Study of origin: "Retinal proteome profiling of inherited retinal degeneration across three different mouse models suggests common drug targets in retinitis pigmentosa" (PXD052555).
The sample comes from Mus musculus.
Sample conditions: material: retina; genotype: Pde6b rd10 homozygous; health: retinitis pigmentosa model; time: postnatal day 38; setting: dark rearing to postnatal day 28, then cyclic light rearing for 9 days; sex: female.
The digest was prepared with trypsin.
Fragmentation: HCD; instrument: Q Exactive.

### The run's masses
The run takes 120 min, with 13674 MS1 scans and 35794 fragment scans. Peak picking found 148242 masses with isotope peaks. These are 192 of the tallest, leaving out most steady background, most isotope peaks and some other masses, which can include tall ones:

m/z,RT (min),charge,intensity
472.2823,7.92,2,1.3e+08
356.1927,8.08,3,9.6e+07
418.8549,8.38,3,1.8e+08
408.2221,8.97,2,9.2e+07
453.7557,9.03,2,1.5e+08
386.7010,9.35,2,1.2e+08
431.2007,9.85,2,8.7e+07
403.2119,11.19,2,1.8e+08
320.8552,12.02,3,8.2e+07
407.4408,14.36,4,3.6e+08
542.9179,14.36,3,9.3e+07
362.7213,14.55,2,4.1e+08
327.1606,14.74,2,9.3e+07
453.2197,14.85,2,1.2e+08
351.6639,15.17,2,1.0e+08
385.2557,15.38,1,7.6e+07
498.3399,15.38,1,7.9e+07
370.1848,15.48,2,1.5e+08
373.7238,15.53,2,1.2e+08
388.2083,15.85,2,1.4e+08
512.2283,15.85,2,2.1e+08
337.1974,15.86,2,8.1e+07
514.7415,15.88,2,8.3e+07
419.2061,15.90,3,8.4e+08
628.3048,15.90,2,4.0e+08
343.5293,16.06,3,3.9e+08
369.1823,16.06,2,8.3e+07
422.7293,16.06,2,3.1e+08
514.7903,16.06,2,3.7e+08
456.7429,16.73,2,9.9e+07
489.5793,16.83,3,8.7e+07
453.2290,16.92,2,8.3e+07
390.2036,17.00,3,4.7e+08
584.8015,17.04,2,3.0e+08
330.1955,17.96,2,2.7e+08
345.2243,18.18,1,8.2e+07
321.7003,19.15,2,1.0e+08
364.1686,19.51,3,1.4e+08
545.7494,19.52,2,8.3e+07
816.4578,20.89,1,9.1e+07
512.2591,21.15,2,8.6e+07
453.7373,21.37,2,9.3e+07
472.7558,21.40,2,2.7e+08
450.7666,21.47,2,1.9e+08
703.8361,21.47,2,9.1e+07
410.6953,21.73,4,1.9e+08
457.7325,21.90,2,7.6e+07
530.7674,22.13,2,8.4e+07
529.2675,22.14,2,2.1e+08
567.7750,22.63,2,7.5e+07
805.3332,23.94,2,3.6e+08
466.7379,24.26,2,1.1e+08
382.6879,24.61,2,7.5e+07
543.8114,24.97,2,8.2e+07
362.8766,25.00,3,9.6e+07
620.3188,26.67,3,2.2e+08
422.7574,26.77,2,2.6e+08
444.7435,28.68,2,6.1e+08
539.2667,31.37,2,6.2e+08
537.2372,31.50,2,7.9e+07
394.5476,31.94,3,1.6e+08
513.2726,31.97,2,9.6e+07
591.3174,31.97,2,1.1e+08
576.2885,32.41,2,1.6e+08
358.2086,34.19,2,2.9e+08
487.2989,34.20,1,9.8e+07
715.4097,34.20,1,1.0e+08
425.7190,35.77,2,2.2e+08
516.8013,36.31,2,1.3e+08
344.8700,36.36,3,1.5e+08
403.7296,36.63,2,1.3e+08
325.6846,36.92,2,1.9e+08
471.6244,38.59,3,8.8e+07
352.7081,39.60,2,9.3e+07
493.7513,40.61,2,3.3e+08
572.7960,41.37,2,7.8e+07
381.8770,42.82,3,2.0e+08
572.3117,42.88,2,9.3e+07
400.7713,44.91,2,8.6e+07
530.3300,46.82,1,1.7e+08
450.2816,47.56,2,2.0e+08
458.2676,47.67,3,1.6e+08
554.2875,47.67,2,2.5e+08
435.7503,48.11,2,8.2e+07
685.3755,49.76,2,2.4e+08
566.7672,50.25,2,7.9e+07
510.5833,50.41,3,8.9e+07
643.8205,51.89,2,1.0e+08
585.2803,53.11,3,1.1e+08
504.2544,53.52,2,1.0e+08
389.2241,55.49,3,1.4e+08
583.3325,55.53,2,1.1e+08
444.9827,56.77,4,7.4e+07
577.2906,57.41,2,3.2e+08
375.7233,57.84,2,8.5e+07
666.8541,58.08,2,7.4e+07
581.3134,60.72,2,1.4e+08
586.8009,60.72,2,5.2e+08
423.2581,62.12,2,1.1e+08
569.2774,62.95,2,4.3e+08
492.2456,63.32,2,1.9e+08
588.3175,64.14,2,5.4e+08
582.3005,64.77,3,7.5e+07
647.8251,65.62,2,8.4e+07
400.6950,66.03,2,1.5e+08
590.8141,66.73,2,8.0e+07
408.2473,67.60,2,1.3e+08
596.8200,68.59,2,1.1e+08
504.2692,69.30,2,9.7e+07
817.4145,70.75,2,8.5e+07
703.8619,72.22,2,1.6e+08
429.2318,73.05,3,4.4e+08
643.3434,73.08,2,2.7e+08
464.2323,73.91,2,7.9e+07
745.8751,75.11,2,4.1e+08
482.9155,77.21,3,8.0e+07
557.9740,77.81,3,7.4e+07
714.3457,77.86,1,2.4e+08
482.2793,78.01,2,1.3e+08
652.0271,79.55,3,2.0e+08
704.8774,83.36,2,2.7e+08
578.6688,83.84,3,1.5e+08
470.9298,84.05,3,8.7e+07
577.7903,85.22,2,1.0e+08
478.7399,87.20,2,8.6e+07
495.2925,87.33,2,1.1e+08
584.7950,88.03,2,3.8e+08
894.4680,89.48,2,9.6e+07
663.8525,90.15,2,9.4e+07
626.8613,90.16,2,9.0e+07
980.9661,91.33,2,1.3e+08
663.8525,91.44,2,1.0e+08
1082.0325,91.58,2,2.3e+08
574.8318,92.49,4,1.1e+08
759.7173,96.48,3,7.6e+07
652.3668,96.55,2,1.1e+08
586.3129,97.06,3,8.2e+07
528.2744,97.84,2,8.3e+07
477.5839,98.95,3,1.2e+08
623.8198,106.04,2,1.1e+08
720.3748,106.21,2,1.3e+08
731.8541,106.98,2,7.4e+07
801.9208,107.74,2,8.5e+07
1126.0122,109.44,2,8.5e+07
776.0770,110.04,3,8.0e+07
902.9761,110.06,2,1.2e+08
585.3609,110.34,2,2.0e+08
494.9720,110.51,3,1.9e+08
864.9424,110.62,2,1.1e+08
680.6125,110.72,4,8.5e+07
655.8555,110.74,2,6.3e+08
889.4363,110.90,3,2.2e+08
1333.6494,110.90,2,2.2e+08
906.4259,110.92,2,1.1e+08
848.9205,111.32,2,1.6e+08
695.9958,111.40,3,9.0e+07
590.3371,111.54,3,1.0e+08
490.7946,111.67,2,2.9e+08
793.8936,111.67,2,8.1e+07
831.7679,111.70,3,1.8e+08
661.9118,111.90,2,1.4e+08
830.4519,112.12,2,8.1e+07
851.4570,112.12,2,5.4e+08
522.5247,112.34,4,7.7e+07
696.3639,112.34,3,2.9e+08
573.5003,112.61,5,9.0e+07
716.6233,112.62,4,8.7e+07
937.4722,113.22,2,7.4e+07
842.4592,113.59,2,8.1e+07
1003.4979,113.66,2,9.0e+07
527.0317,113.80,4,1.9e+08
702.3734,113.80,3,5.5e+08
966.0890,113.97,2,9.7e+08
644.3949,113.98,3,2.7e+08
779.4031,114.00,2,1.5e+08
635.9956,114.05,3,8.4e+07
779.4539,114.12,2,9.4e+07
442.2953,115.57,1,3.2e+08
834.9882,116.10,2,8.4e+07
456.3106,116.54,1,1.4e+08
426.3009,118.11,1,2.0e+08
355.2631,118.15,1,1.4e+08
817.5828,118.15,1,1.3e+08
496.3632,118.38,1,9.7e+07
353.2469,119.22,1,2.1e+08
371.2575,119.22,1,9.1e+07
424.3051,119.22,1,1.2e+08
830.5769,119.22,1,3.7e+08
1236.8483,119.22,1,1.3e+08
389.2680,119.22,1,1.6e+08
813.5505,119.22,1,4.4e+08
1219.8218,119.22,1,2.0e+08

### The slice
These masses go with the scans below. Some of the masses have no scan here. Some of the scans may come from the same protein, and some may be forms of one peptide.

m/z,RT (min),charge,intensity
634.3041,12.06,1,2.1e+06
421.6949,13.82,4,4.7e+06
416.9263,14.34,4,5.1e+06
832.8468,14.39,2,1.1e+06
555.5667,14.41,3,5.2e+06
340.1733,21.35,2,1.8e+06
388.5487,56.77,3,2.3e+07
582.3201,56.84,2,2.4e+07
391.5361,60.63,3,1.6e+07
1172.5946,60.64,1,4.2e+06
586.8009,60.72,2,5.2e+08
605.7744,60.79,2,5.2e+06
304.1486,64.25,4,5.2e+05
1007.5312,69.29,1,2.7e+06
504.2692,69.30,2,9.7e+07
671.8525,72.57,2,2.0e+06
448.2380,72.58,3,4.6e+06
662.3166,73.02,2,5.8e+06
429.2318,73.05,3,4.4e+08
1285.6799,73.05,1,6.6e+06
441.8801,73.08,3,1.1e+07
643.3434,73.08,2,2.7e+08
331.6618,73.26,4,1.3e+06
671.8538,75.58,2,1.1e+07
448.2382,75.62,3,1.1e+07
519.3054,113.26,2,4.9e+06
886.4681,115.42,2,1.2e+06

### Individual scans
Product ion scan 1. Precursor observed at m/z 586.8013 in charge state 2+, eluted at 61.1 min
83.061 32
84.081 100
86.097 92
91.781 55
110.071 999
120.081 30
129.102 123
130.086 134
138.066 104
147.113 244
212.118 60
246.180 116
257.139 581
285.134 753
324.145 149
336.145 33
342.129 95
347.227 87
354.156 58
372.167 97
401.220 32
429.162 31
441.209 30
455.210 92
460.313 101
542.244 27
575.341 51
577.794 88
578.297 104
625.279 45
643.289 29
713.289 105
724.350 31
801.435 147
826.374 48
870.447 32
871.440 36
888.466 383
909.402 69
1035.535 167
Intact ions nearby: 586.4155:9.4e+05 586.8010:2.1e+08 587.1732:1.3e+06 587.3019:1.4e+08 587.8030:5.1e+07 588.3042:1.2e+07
Explained peaks: 147.113 (y1), 246.180 (y2), 347.227 (y3), 460.313 (y4), 575.341 (y5), 801.435 (y7), 401.220 (y7^2), 888.466 (y8), 1035.535 (y9), 285.134 (b2), 372.167 (b3), 713.289 (b6), 826.374 (b7), 129.102 (y1-H2O), 130.086 (y1-NH3), 871.440 (y8-NH3), 354.156 (b3-H2O), 909.402 (b8-H2O), 455.210 (b8-H2O^2), 257.139 (a2), 577.794 (precursor-H2O^2), 342.129 (int PED), 429.162 (int SPED), 84.081 (Imm-K-NH3), 86.097 (Imm-L/I), 110.071 (Imm-H), 120.081 (Imm-F), 578.297 (precursor-H2O^2 M+1)
Match: HFSPEDLTVK - very strong
From: Alpha-crystallin A chain (Cryaa, P24622)

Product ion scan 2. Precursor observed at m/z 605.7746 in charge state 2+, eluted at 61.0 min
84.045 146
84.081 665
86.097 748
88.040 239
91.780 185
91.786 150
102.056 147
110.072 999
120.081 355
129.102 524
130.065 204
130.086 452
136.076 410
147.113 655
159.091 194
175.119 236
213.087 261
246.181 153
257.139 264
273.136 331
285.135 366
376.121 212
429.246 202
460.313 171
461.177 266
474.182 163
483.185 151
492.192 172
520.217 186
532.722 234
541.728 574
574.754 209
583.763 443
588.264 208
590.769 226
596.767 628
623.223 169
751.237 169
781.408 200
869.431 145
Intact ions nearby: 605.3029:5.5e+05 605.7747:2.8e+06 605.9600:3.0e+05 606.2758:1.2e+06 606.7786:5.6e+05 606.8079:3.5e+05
Explained peaks: 147.113 (y1), 246.181 (y2), 460.313 (y4), 285.135 (b2), 751.237 (b6), 376.121 (b6^2), 483.185 (b8^2), 532.722 (b9^2), 129.102 (y1-H2O), 130.086 (y1-NH3), 474.182 (b8-H2O^2), 257.139 (a2), 596.767 (precursor-H2O^2), 84.045 (Imm-E-H2O), 84.081 (Imm-K-NH3), 86.097 (Imm-L/I), 102.056 (Imm-E), 110.072 (Imm-H), 120.081 (Imm-F)
Match: HFSPEDLTVK and a calcium ion in place of two protons (+37.947 Da), position not fixed by the fragments - weak
From: Alpha-crystallin A chain (Cryaa, P24622), if the peptide is right

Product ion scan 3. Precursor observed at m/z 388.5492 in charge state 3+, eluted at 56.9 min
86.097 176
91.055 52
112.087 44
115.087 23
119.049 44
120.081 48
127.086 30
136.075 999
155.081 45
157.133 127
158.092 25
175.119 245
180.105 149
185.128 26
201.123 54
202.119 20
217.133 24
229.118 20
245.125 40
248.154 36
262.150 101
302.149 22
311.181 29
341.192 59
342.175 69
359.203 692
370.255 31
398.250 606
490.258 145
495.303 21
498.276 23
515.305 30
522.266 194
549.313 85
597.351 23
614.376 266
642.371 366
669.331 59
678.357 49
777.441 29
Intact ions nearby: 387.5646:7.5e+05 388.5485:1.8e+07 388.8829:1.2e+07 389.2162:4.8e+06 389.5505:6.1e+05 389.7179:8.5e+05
Explained peaks: 175.119 (y1), 262.150 (y2), 359.203 (y3), 180.105 (y3^2), 522.266 (y4), 669.331 (y5), 398.250 (b4), 495.303 (b5), 248.154 (b5^2), 642.371 (b6), 158.092 (y1-NH3), 245.125 (y2-NH3), 341.192 (y3-H2O), 342.175 (y3-NH3), 370.255 (a4), 614.376 (a6), 127.086 (int GP-CO), 155.081 (int GP), 157.133 (int AL-CO), 185.128 (int AL), 302.149 (int GPF), 86.097 (Imm-L/I), 112.087 (Imm-R-NH3), 120.081 (Imm-F), 136.075 (Imm-Y)
Match: RALGPFYPSR - very strong
From: Alpha-crystallin A chain (Cryaa, P24622)

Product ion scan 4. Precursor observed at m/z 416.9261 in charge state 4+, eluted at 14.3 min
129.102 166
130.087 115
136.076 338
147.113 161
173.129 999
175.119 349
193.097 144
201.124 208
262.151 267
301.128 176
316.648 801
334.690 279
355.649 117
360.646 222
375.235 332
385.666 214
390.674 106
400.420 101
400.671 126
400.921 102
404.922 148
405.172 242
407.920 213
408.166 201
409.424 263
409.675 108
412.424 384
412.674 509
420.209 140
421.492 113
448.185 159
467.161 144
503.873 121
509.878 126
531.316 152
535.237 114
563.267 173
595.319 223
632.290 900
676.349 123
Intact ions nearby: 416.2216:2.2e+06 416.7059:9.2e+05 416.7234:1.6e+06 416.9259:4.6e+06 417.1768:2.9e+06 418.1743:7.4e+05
Explained peaks: 175.119 (y1), 262.151 (y2), 375.235 (y3), 595.319 (y5), 509.878 (y12^3), 390.674 (b6^2), 467.161 (b7^2), 412.424 (precursor-H2O^4), 412.674 (precursor-NH3^4), 136.076 (Imm-Y)
Match: HNERQDDHGYISR with a calcium ion in place of two protons (+37.947 Da); the site is not settled - strong
From: Alpha-crystallin A chain (Cryaa, P24622)

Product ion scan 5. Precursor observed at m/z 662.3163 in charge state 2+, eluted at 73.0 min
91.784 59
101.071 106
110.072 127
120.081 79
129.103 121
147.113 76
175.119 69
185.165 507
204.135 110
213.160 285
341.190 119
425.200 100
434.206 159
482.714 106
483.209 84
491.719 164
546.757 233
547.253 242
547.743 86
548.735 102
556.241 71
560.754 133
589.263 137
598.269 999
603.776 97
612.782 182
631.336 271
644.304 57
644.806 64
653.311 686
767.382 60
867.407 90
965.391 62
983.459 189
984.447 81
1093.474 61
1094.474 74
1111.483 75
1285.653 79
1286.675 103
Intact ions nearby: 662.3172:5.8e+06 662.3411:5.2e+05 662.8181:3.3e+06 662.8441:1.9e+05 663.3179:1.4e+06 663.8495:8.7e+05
Explained peaks: 147.113 (y1), 204.135 (y2), 341.190 (y3), 867.407 (y7), 434.206 (y7^2), 491.719 (y8^2), 1111.483 (y9), 556.241 (y9^2), 612.782 (y10^2), 213.160 (b2), 560.754 (b9^2), 589.263 (b10^2), 129.103 (y1-H2O), 425.200 (y7-H2O^2), 482.714 (y8-H2O^2), 483.209 (y8-NH3^2), 1093.474 (y9-H2O), 603.776 (y10-H2O^2), 185.165 (a2), 653.311 (precursor-H2O^2), 110.072 (Imm-H), 120.081 (Imm-F), 1094.474 (y9-H2O M+1)
Match: VLEDFVEIHGK with a calcium ion in place of two protons (+37.947 Da); the site is not settled - strong
From: Alpha-crystallin A chain (Cryaa, P24622)

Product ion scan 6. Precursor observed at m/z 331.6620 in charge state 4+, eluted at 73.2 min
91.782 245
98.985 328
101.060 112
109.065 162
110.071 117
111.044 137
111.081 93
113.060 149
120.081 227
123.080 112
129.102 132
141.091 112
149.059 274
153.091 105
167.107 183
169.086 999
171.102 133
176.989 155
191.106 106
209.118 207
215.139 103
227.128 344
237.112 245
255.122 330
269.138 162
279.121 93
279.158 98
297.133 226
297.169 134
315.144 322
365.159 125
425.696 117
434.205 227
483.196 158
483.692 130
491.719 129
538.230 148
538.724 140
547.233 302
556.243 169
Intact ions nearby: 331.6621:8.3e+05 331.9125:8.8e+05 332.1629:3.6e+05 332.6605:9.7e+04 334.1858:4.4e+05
Explained peaks: 171.102 (y3^2), 434.205 (y7^2), 491.719 (y8^2), 556.243 (y9^2), 129.102 (y1-H2O), 425.696 (y7-NH3^2), 483.196 (y8-NH3^2), 547.233 (y9-H2O^2), 110.071 (Imm-H), 120.081 (Imm-F)
Match: VLEDFVEIHGK with a calcium ion in place of two protons (+37.947 Da); the site is not settled - weak
From: Alpha-crystallin A chain (Cryaa, P24622), if the peptide is right

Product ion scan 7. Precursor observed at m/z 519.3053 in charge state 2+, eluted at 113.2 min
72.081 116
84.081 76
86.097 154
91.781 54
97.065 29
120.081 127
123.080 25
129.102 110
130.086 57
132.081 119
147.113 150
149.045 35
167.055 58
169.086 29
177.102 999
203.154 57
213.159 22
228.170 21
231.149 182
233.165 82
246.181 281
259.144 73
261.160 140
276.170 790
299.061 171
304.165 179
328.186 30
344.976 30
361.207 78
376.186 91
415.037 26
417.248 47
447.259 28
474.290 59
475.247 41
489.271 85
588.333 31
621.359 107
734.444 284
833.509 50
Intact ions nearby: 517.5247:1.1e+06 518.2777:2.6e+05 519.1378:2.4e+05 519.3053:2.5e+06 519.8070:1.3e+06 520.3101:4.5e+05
Explained peaks: 147.113 (y1), 246.181 (y2), 361.207 (y3), 474.290 (y4), 621.359 (y5), 734.444 (y6), 833.509 (y7), 304.165 (b2), 417.248 (b3), 129.102 (y1-H2O), 130.086 (y1-NH3), 228.170 (y2-H2O), 177.102 (a1), 276.170 (a2), 213.159 (int VI), 233.165 (int IF-CO), 261.160 (int IF), 328.186 (int LDV), 376.186 (int FLD), 489.271 (int IFLD), 72.081 (Imm-V), 84.081 (Imm-K-NH3), 86.097 (Imm-L/I), 120.081 (Imm-F)
Match: [Carbamidomethyl]-FVIFLDVK - strong
From: Alpha-crystallin A chain (Cryaa, P24622)

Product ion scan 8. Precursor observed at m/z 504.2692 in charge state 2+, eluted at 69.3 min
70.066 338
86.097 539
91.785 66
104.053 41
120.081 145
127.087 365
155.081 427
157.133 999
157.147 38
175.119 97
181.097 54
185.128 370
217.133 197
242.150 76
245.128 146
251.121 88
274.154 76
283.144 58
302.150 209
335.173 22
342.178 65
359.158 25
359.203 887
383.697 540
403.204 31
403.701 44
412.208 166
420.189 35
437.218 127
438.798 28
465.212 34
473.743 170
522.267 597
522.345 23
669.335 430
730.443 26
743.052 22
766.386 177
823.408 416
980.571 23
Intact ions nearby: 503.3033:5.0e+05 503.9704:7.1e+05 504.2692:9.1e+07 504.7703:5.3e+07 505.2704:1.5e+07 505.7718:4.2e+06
Against scan 3, this peptide measures about 156.10 Da lighter. Shared peaks include that scan's y1, y3, y4 and y5. Shifted by that mass: scan 3's b4 to 242.150 (b3 here).
Explained peaks: 175.119 (y1), 359.203 (y3), 522.267 (y4), 669.335 (y5), 335.173 (y5^2), 766.386 (y6), 383.697 (y6^2), 823.408 (y7), 412.208 (y7^2), 185.128 (b2), 242.150 (b3), 342.178 (y3-NH3), 403.204 (y7-H2O^2), 157.133 (a2), 127.087 (int GP-CO), 155.081 (int GP), 217.133 (int PF-CO), 245.128 (int PF), 302.150 (int GPF), 465.212 (int GPFY), 70.066 (Imm-P), 86.097 (Imm-L/I), 120.081 (Imm-F)
Match: ALGPFYPSR - very strong
From: Alpha-crystallin A chain (Cryaa, P24622)

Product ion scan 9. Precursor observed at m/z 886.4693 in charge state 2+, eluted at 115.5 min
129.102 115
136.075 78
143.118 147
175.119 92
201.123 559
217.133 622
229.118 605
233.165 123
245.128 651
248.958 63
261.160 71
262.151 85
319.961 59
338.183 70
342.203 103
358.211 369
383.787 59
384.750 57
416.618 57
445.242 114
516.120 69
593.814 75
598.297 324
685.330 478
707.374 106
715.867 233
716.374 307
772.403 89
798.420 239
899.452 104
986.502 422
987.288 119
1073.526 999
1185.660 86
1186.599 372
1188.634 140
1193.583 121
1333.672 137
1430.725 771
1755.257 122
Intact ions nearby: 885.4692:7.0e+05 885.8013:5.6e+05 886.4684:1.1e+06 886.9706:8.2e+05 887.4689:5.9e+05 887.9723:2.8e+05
Explained peaks: 175.119 (y1), 338.183 (y2), 598.297 (y4), 685.330 (y5), 798.420 (y6), 899.452 (y7), 986.502 (y8), 1073.526 (y9), 1186.599 (y10), 593.814 (y10^2), 1333.672 (y11), 1430.725 (y12), 715.867 (y12^2), 772.403 (y13^2), 229.118 (b2), 342.203 (b3), 201.123 (a2), 217.133 (int PF-CO), 233.165 (int FL-CO), 245.128 (int PF), 261.160 (int FL), 358.211 (int LPF), 445.242 (int PFLS), 136.075 (Imm-Y), 716.374 (y12^2 M+1)
Match: DLLPFLSSTISPYYR - very strong
From: Alpha-crystallin A chain (Cryaa, P24622)

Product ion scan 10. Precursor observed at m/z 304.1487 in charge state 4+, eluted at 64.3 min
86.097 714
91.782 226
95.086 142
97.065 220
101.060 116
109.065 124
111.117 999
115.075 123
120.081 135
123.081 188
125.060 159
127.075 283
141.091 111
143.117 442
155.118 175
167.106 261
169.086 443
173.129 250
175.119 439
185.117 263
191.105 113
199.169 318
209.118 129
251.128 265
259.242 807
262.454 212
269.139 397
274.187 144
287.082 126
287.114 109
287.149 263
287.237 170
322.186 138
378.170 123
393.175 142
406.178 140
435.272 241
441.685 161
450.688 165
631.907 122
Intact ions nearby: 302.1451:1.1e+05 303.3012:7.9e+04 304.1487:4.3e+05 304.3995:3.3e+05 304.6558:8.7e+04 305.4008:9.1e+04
Explained peaks: 175.119 (y1), 274.187 (y2), 393.175 (y7^2), 450.688 (y8^2), 441.685 (y8-H2O^2), 173.129 (a2), 86.097 (Imm-L/I)
Match: TVLDSGISEVR with a calcium ion in place of two protons (+37.947 Da); the site is not settled - weak
From: a variant or close relative of Alpha-crystallin A chain (Cryaa, P24622), if the peptide is right

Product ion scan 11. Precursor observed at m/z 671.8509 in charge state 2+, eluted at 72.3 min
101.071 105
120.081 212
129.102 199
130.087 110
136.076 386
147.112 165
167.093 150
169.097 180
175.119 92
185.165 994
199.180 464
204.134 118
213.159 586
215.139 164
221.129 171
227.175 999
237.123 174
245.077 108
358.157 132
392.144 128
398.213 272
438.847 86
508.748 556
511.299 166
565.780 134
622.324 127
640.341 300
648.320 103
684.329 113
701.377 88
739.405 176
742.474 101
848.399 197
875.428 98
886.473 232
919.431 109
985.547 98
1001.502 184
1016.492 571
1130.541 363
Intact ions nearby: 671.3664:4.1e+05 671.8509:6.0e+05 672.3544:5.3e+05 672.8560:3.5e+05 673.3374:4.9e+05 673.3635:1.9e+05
Relative to scan 5, this peptide measures about 19.07 Da heavier. Shared peaks include scan 5's b2, y1 and y2. Moved by the same mass, divided by the ion's charge: scan 5's y7 to 886.473, y9 to 1130.541, y9^2 to 565.780, y10^2 to 622.324.
Explained peaks: 147.112 (y1), 204.134 (y2), 398.213 (y3), 511.299 (y4), 640.341 (y5), 739.405 (y6), 886.473 (y7), 1001.502 (y8), 1130.541 (y9), 565.780 (y9^2), 622.324 (y10^2), 213.159 (b2), 129.102 (y1-H2O), 130.087 (y1-NH3), 185.165 (a2), 245.077 (int ED), 358.157 (int LED), 392.144 (int EDF), 120.081 (Imm-F)
Match: VLEDFVEIH[Carbamidomethyl]GK - strong
From: Alpha-crystallin A chain (Cryaa, P24622)

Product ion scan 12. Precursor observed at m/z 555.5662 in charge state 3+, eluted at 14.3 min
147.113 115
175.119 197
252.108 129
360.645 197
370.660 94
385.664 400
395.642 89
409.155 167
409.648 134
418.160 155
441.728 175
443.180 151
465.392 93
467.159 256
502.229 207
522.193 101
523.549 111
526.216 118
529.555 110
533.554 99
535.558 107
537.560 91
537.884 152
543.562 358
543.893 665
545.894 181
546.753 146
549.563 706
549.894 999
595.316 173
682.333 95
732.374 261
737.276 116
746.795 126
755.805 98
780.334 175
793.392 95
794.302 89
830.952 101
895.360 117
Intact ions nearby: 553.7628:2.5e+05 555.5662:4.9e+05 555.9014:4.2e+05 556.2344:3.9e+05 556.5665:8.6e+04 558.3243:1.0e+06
Explained peaks: 175.119 (y1), 595.316 (y5), 732.374 (y6), 252.108 (b2), 409.648 (b6^2), 467.159 (b7^2), 755.805 (y12-NH3^2), 737.276 (b12-NH3^2), 549.563 (precursor-H2O^3), 549.894 (precursor-NH3^3)
Match: HNERQDDHGYISR and a calcium ion in place of two protons (+37.947 Da), position not fixed by the fragments - weak
From: Alpha-crystallin A chain (Cryaa, P24622), if the peptide is right

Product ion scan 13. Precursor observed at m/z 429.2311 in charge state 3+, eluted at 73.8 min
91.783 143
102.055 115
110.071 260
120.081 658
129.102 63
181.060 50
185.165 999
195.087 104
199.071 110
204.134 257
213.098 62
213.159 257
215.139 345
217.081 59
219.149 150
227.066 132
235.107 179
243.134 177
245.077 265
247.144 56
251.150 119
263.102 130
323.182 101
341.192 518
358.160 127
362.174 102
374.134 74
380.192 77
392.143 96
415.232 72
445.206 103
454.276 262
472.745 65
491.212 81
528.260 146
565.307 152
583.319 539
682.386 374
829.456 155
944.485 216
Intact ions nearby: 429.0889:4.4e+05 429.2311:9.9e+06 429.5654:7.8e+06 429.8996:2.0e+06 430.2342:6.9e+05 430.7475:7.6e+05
Against scan 11, this peptide measures about 57.02 Da lighter. Recurring here: scan 11's b2 and y2. Shifted by that mass: scan 11's y3 to 341.192, y4 to 454.276, y5 to 583.319, y6 to 682.386, y7 to 829.456.
Explained peaks: 204.134 (y2), 341.192 (y3), 454.276 (y4), 583.319 (y5), 682.386 (y6), 829.456 (y7), 415.232 (y7^2), 944.485 (y8), 472.745 (y8^2), 213.159 (b2), 129.102 (y1-H2O), 323.182 (y3-H2O), 565.307 (y5-H2O), 528.260 (y9-H2O^2), 185.165 (a2), 195.087 (int HG), 215.139 (int LE-CO), 217.081 (int ED-CO), 219.149 (int FV-CO), 227.066 (int ED-H2O), 235.107 (int DF-CO), 243.134 (int LE), 245.077 (int ED), 247.144 (int FV), 251.150 (int IH), 263.102 (int DF), 358.160 (int LED), 374.134 (int EDF-H2O), 380.192 (int EIH), 392.143 (int EDF), 491.212 (int EDFV), 102.055 (Imm-E), 110.071 (Imm-H), 120.081 (Imm-F)
Match: VLEDFVEIHGK - very strong
From: Alpha-crystallin A chain (Cryaa, P24622)

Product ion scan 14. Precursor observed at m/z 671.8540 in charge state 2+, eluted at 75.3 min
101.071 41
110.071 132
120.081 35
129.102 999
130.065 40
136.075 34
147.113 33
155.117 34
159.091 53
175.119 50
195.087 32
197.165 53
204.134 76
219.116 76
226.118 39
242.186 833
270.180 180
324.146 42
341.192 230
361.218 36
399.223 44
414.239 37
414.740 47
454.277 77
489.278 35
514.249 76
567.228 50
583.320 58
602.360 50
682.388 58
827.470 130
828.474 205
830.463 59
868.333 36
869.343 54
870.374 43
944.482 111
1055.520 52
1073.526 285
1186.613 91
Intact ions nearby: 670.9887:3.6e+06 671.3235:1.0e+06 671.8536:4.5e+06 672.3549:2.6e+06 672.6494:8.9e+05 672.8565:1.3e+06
Relative to scan 13, the neutral mass is about 57.02 Da heavier. Recurring here: that scan's y2, y3, y4, y5, y6 and y8. Moved by the same mass: that scan's b2 to 270.180.
Explained peaks: 147.113 (y1), 204.134 (y2), 341.192 (y3), 454.277 (y4), 583.320 (y5), 682.388 (y6), 944.482 (y8), 1073.526 (y9), 1186.613 (y10), 270.180 (b2), 399.223 (b3), 514.249 (b4), 1055.520 (y9-H2O), 129.102 (a1), 242.186 (a2), 195.087 (int HG), 110.071 (Imm-H), 120.081 (Imm-F)
Match: [Carbamidomethyl]-VLEDFVEIHGK - strong
From: Alpha-crystallin A chain (Cryaa, P24622)

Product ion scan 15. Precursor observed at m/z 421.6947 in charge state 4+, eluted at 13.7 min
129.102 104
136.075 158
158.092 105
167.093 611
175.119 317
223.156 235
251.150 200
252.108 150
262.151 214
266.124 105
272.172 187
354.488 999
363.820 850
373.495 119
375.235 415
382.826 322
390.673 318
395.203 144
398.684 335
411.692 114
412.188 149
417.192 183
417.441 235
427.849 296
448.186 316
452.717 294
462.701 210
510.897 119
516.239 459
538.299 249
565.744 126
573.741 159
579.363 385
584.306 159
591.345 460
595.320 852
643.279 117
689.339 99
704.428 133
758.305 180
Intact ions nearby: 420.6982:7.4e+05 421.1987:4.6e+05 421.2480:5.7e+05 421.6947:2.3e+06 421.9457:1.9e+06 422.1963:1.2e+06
Relative to scan 4, the neutral mass is about 19.07 Da heavier. Recurring here: that scan's b6^2, y1, y2, y3 and y5. Shifted by that mass, divided by the ion's charge: scan 4's y12^3 to 516.239.
Explained peaks: 175.119 (y1), 262.151 (y2), 375.235 (y3), 538.299 (y4), 595.320 (y5), 395.203 (y6^2), 452.717 (y7^2), 516.239 (y12^3), 252.108 (b2), 390.673 (b6^2), 448.186 (b7^2), 363.820 (b8^3), 573.741 (b9^2), 382.826 (b9^3), 158.092 (y1-NH3), 565.744 (y9-NH3^2), 417.192 (precursor-H2O^4), 417.441 (precursor-NH3^4), 136.075 (Imm-Y)
Match: HNERQDDH[Carbamidomethyl]GYISR - moderate
From: Alpha-crystallin A chain (Cryaa, P24622), if the peptide is right

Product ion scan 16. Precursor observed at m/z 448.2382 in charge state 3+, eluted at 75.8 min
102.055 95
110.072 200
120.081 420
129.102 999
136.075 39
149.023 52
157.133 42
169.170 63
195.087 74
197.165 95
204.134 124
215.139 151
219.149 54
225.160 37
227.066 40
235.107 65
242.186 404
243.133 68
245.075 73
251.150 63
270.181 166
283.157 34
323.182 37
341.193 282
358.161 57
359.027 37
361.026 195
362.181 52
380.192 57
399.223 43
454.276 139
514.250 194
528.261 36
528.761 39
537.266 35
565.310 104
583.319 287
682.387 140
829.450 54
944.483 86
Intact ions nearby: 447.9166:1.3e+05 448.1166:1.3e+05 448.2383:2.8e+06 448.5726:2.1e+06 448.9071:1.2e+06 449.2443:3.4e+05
The same neutral mass as scan 14, at another charge and at about the same time. Shared peaks include that scan's b3, b4, y2, y3, y4, y5, y6 and y8.
Explained peaks: 204.134 (y2), 341.193 (y3), 454.276 (y4), 583.319 (y5), 682.387 (y6), 829.450 (y7), 944.483 (y8), 537.266 (y9^2), 270.181 (b2), 399.223 (b3), 514.250 (b4), 323.182 (y3-H2O), 565.310 (y5-H2O), 283.157 (y5-H2O^2), 528.261 (y9-H2O^2), 129.102 (a1), 242.186 (a2), 195.087 (int HG), 215.139 (int LE-CO), 227.066 (int ED-H2O), 243.133 (int LE), 245.075 (int ED), 251.150 (int IH), 358.161 (int LED), 362.181 (int EIH-H2O), 380.192 (int EIH), 102.055 (Imm-E), 110.072 (Imm-H), 120.081 (Imm-F), 528.761 (y9-H2O^2 M+1)
Match: [Carbamidomethyl]-VLEDFVEIHGK - moderate
From: Alpha-crystallin A chain (Cryaa, P24622), if the peptide is right

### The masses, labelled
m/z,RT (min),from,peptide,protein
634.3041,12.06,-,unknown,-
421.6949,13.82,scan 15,HNERQDDH[Carbamidomethyl]GYISR (uncertain),"Cryaa, if the peptide is right"
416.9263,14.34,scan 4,"HNERQDDHGYISR and a calcium ion in place of two protons (+37.947 Da), position not fixed by the fragments",Cryaa
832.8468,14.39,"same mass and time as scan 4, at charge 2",HNERQDDHGYISR + a calcium ion in place of two protons (+37.947 Da) (site open),Cryaa
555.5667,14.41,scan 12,"HNERQDDHGYISR and a calcium ion in place of two protons (+37.947 Da), position not fixed by the fragments (only a guess)","Cryaa, if the peptide is right"
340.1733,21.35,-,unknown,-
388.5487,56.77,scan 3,RALGPFYPSR,Cryaa
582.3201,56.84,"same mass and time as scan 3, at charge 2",RALGPFYPSR,Cryaa
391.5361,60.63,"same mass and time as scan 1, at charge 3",HFSPEDLTVK,Cryaa
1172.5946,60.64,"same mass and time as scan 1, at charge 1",HFSPEDLTVK,Cryaa
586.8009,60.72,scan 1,HFSPEDLTVK,Cryaa
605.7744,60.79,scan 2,HFSPEDLTVK with a calcium ion in place of two protons (+37.947 Da) (unlocalised) (only a guess),"Cryaa, if the peptide is right"
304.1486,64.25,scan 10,TVLDSGISEVR with a calcium ion in place of two protons (+37.947 Da); the site is not settled (only a guess),"a variant or close relative of Cryaa, if the peptide is right"
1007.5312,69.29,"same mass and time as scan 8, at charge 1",ALGPFYPSR,Cryaa
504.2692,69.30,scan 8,ALGPFYPSR,Cryaa
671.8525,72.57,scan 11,VLEDFVEIH[Carbamidomethyl]GK,Cryaa
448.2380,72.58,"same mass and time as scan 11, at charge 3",VLEDFVEIH[Carbamidomethyl]GK,Cryaa
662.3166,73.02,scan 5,"VLEDFVEIHGK and a calcium ion in place of two protons (+37.947 Da), position not fixed by the fragments",Cryaa
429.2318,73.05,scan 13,VLEDFVEIHGK,Cryaa
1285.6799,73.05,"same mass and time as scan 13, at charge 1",VLEDFVEIHGK,Cryaa
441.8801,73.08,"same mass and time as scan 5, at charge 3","VLEDFVEIHGK plus a calcium ion in place of two protons (+37.947 Da), site not determined",Cryaa
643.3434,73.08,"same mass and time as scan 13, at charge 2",VLEDFVEIHGK,Cryaa
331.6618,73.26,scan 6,"VLEDFVEIHGK, carrying a calcium ion in place of two protons (+37.947 Da) at an undetermined site (only a guess)","Cryaa, if the peptide is right"
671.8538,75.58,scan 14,[Carbamidomethyl]-VLEDFVEIHGK,Cryaa
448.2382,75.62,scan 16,[Carbamidomethyl]-VLEDFVEIHGK (uncertain),"Cryaa, if the peptide is right"
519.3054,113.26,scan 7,[Carbamidomethyl]-FVIFLDVK,Cryaa
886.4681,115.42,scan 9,DLLPFLSSTISPYYR,Cryaa

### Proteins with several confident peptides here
- Scans 1, 3, 4, 5, 7, 8, 9, 11, 13 and 14: 7 peptides of Alpha-crystallin A chain (Cryaa, P24622). These scans cover residues 12-21, 35-49 and 94-135 of its 196 residues. Scans 2, 6, 10, 12, 15 and 16 may belong here too.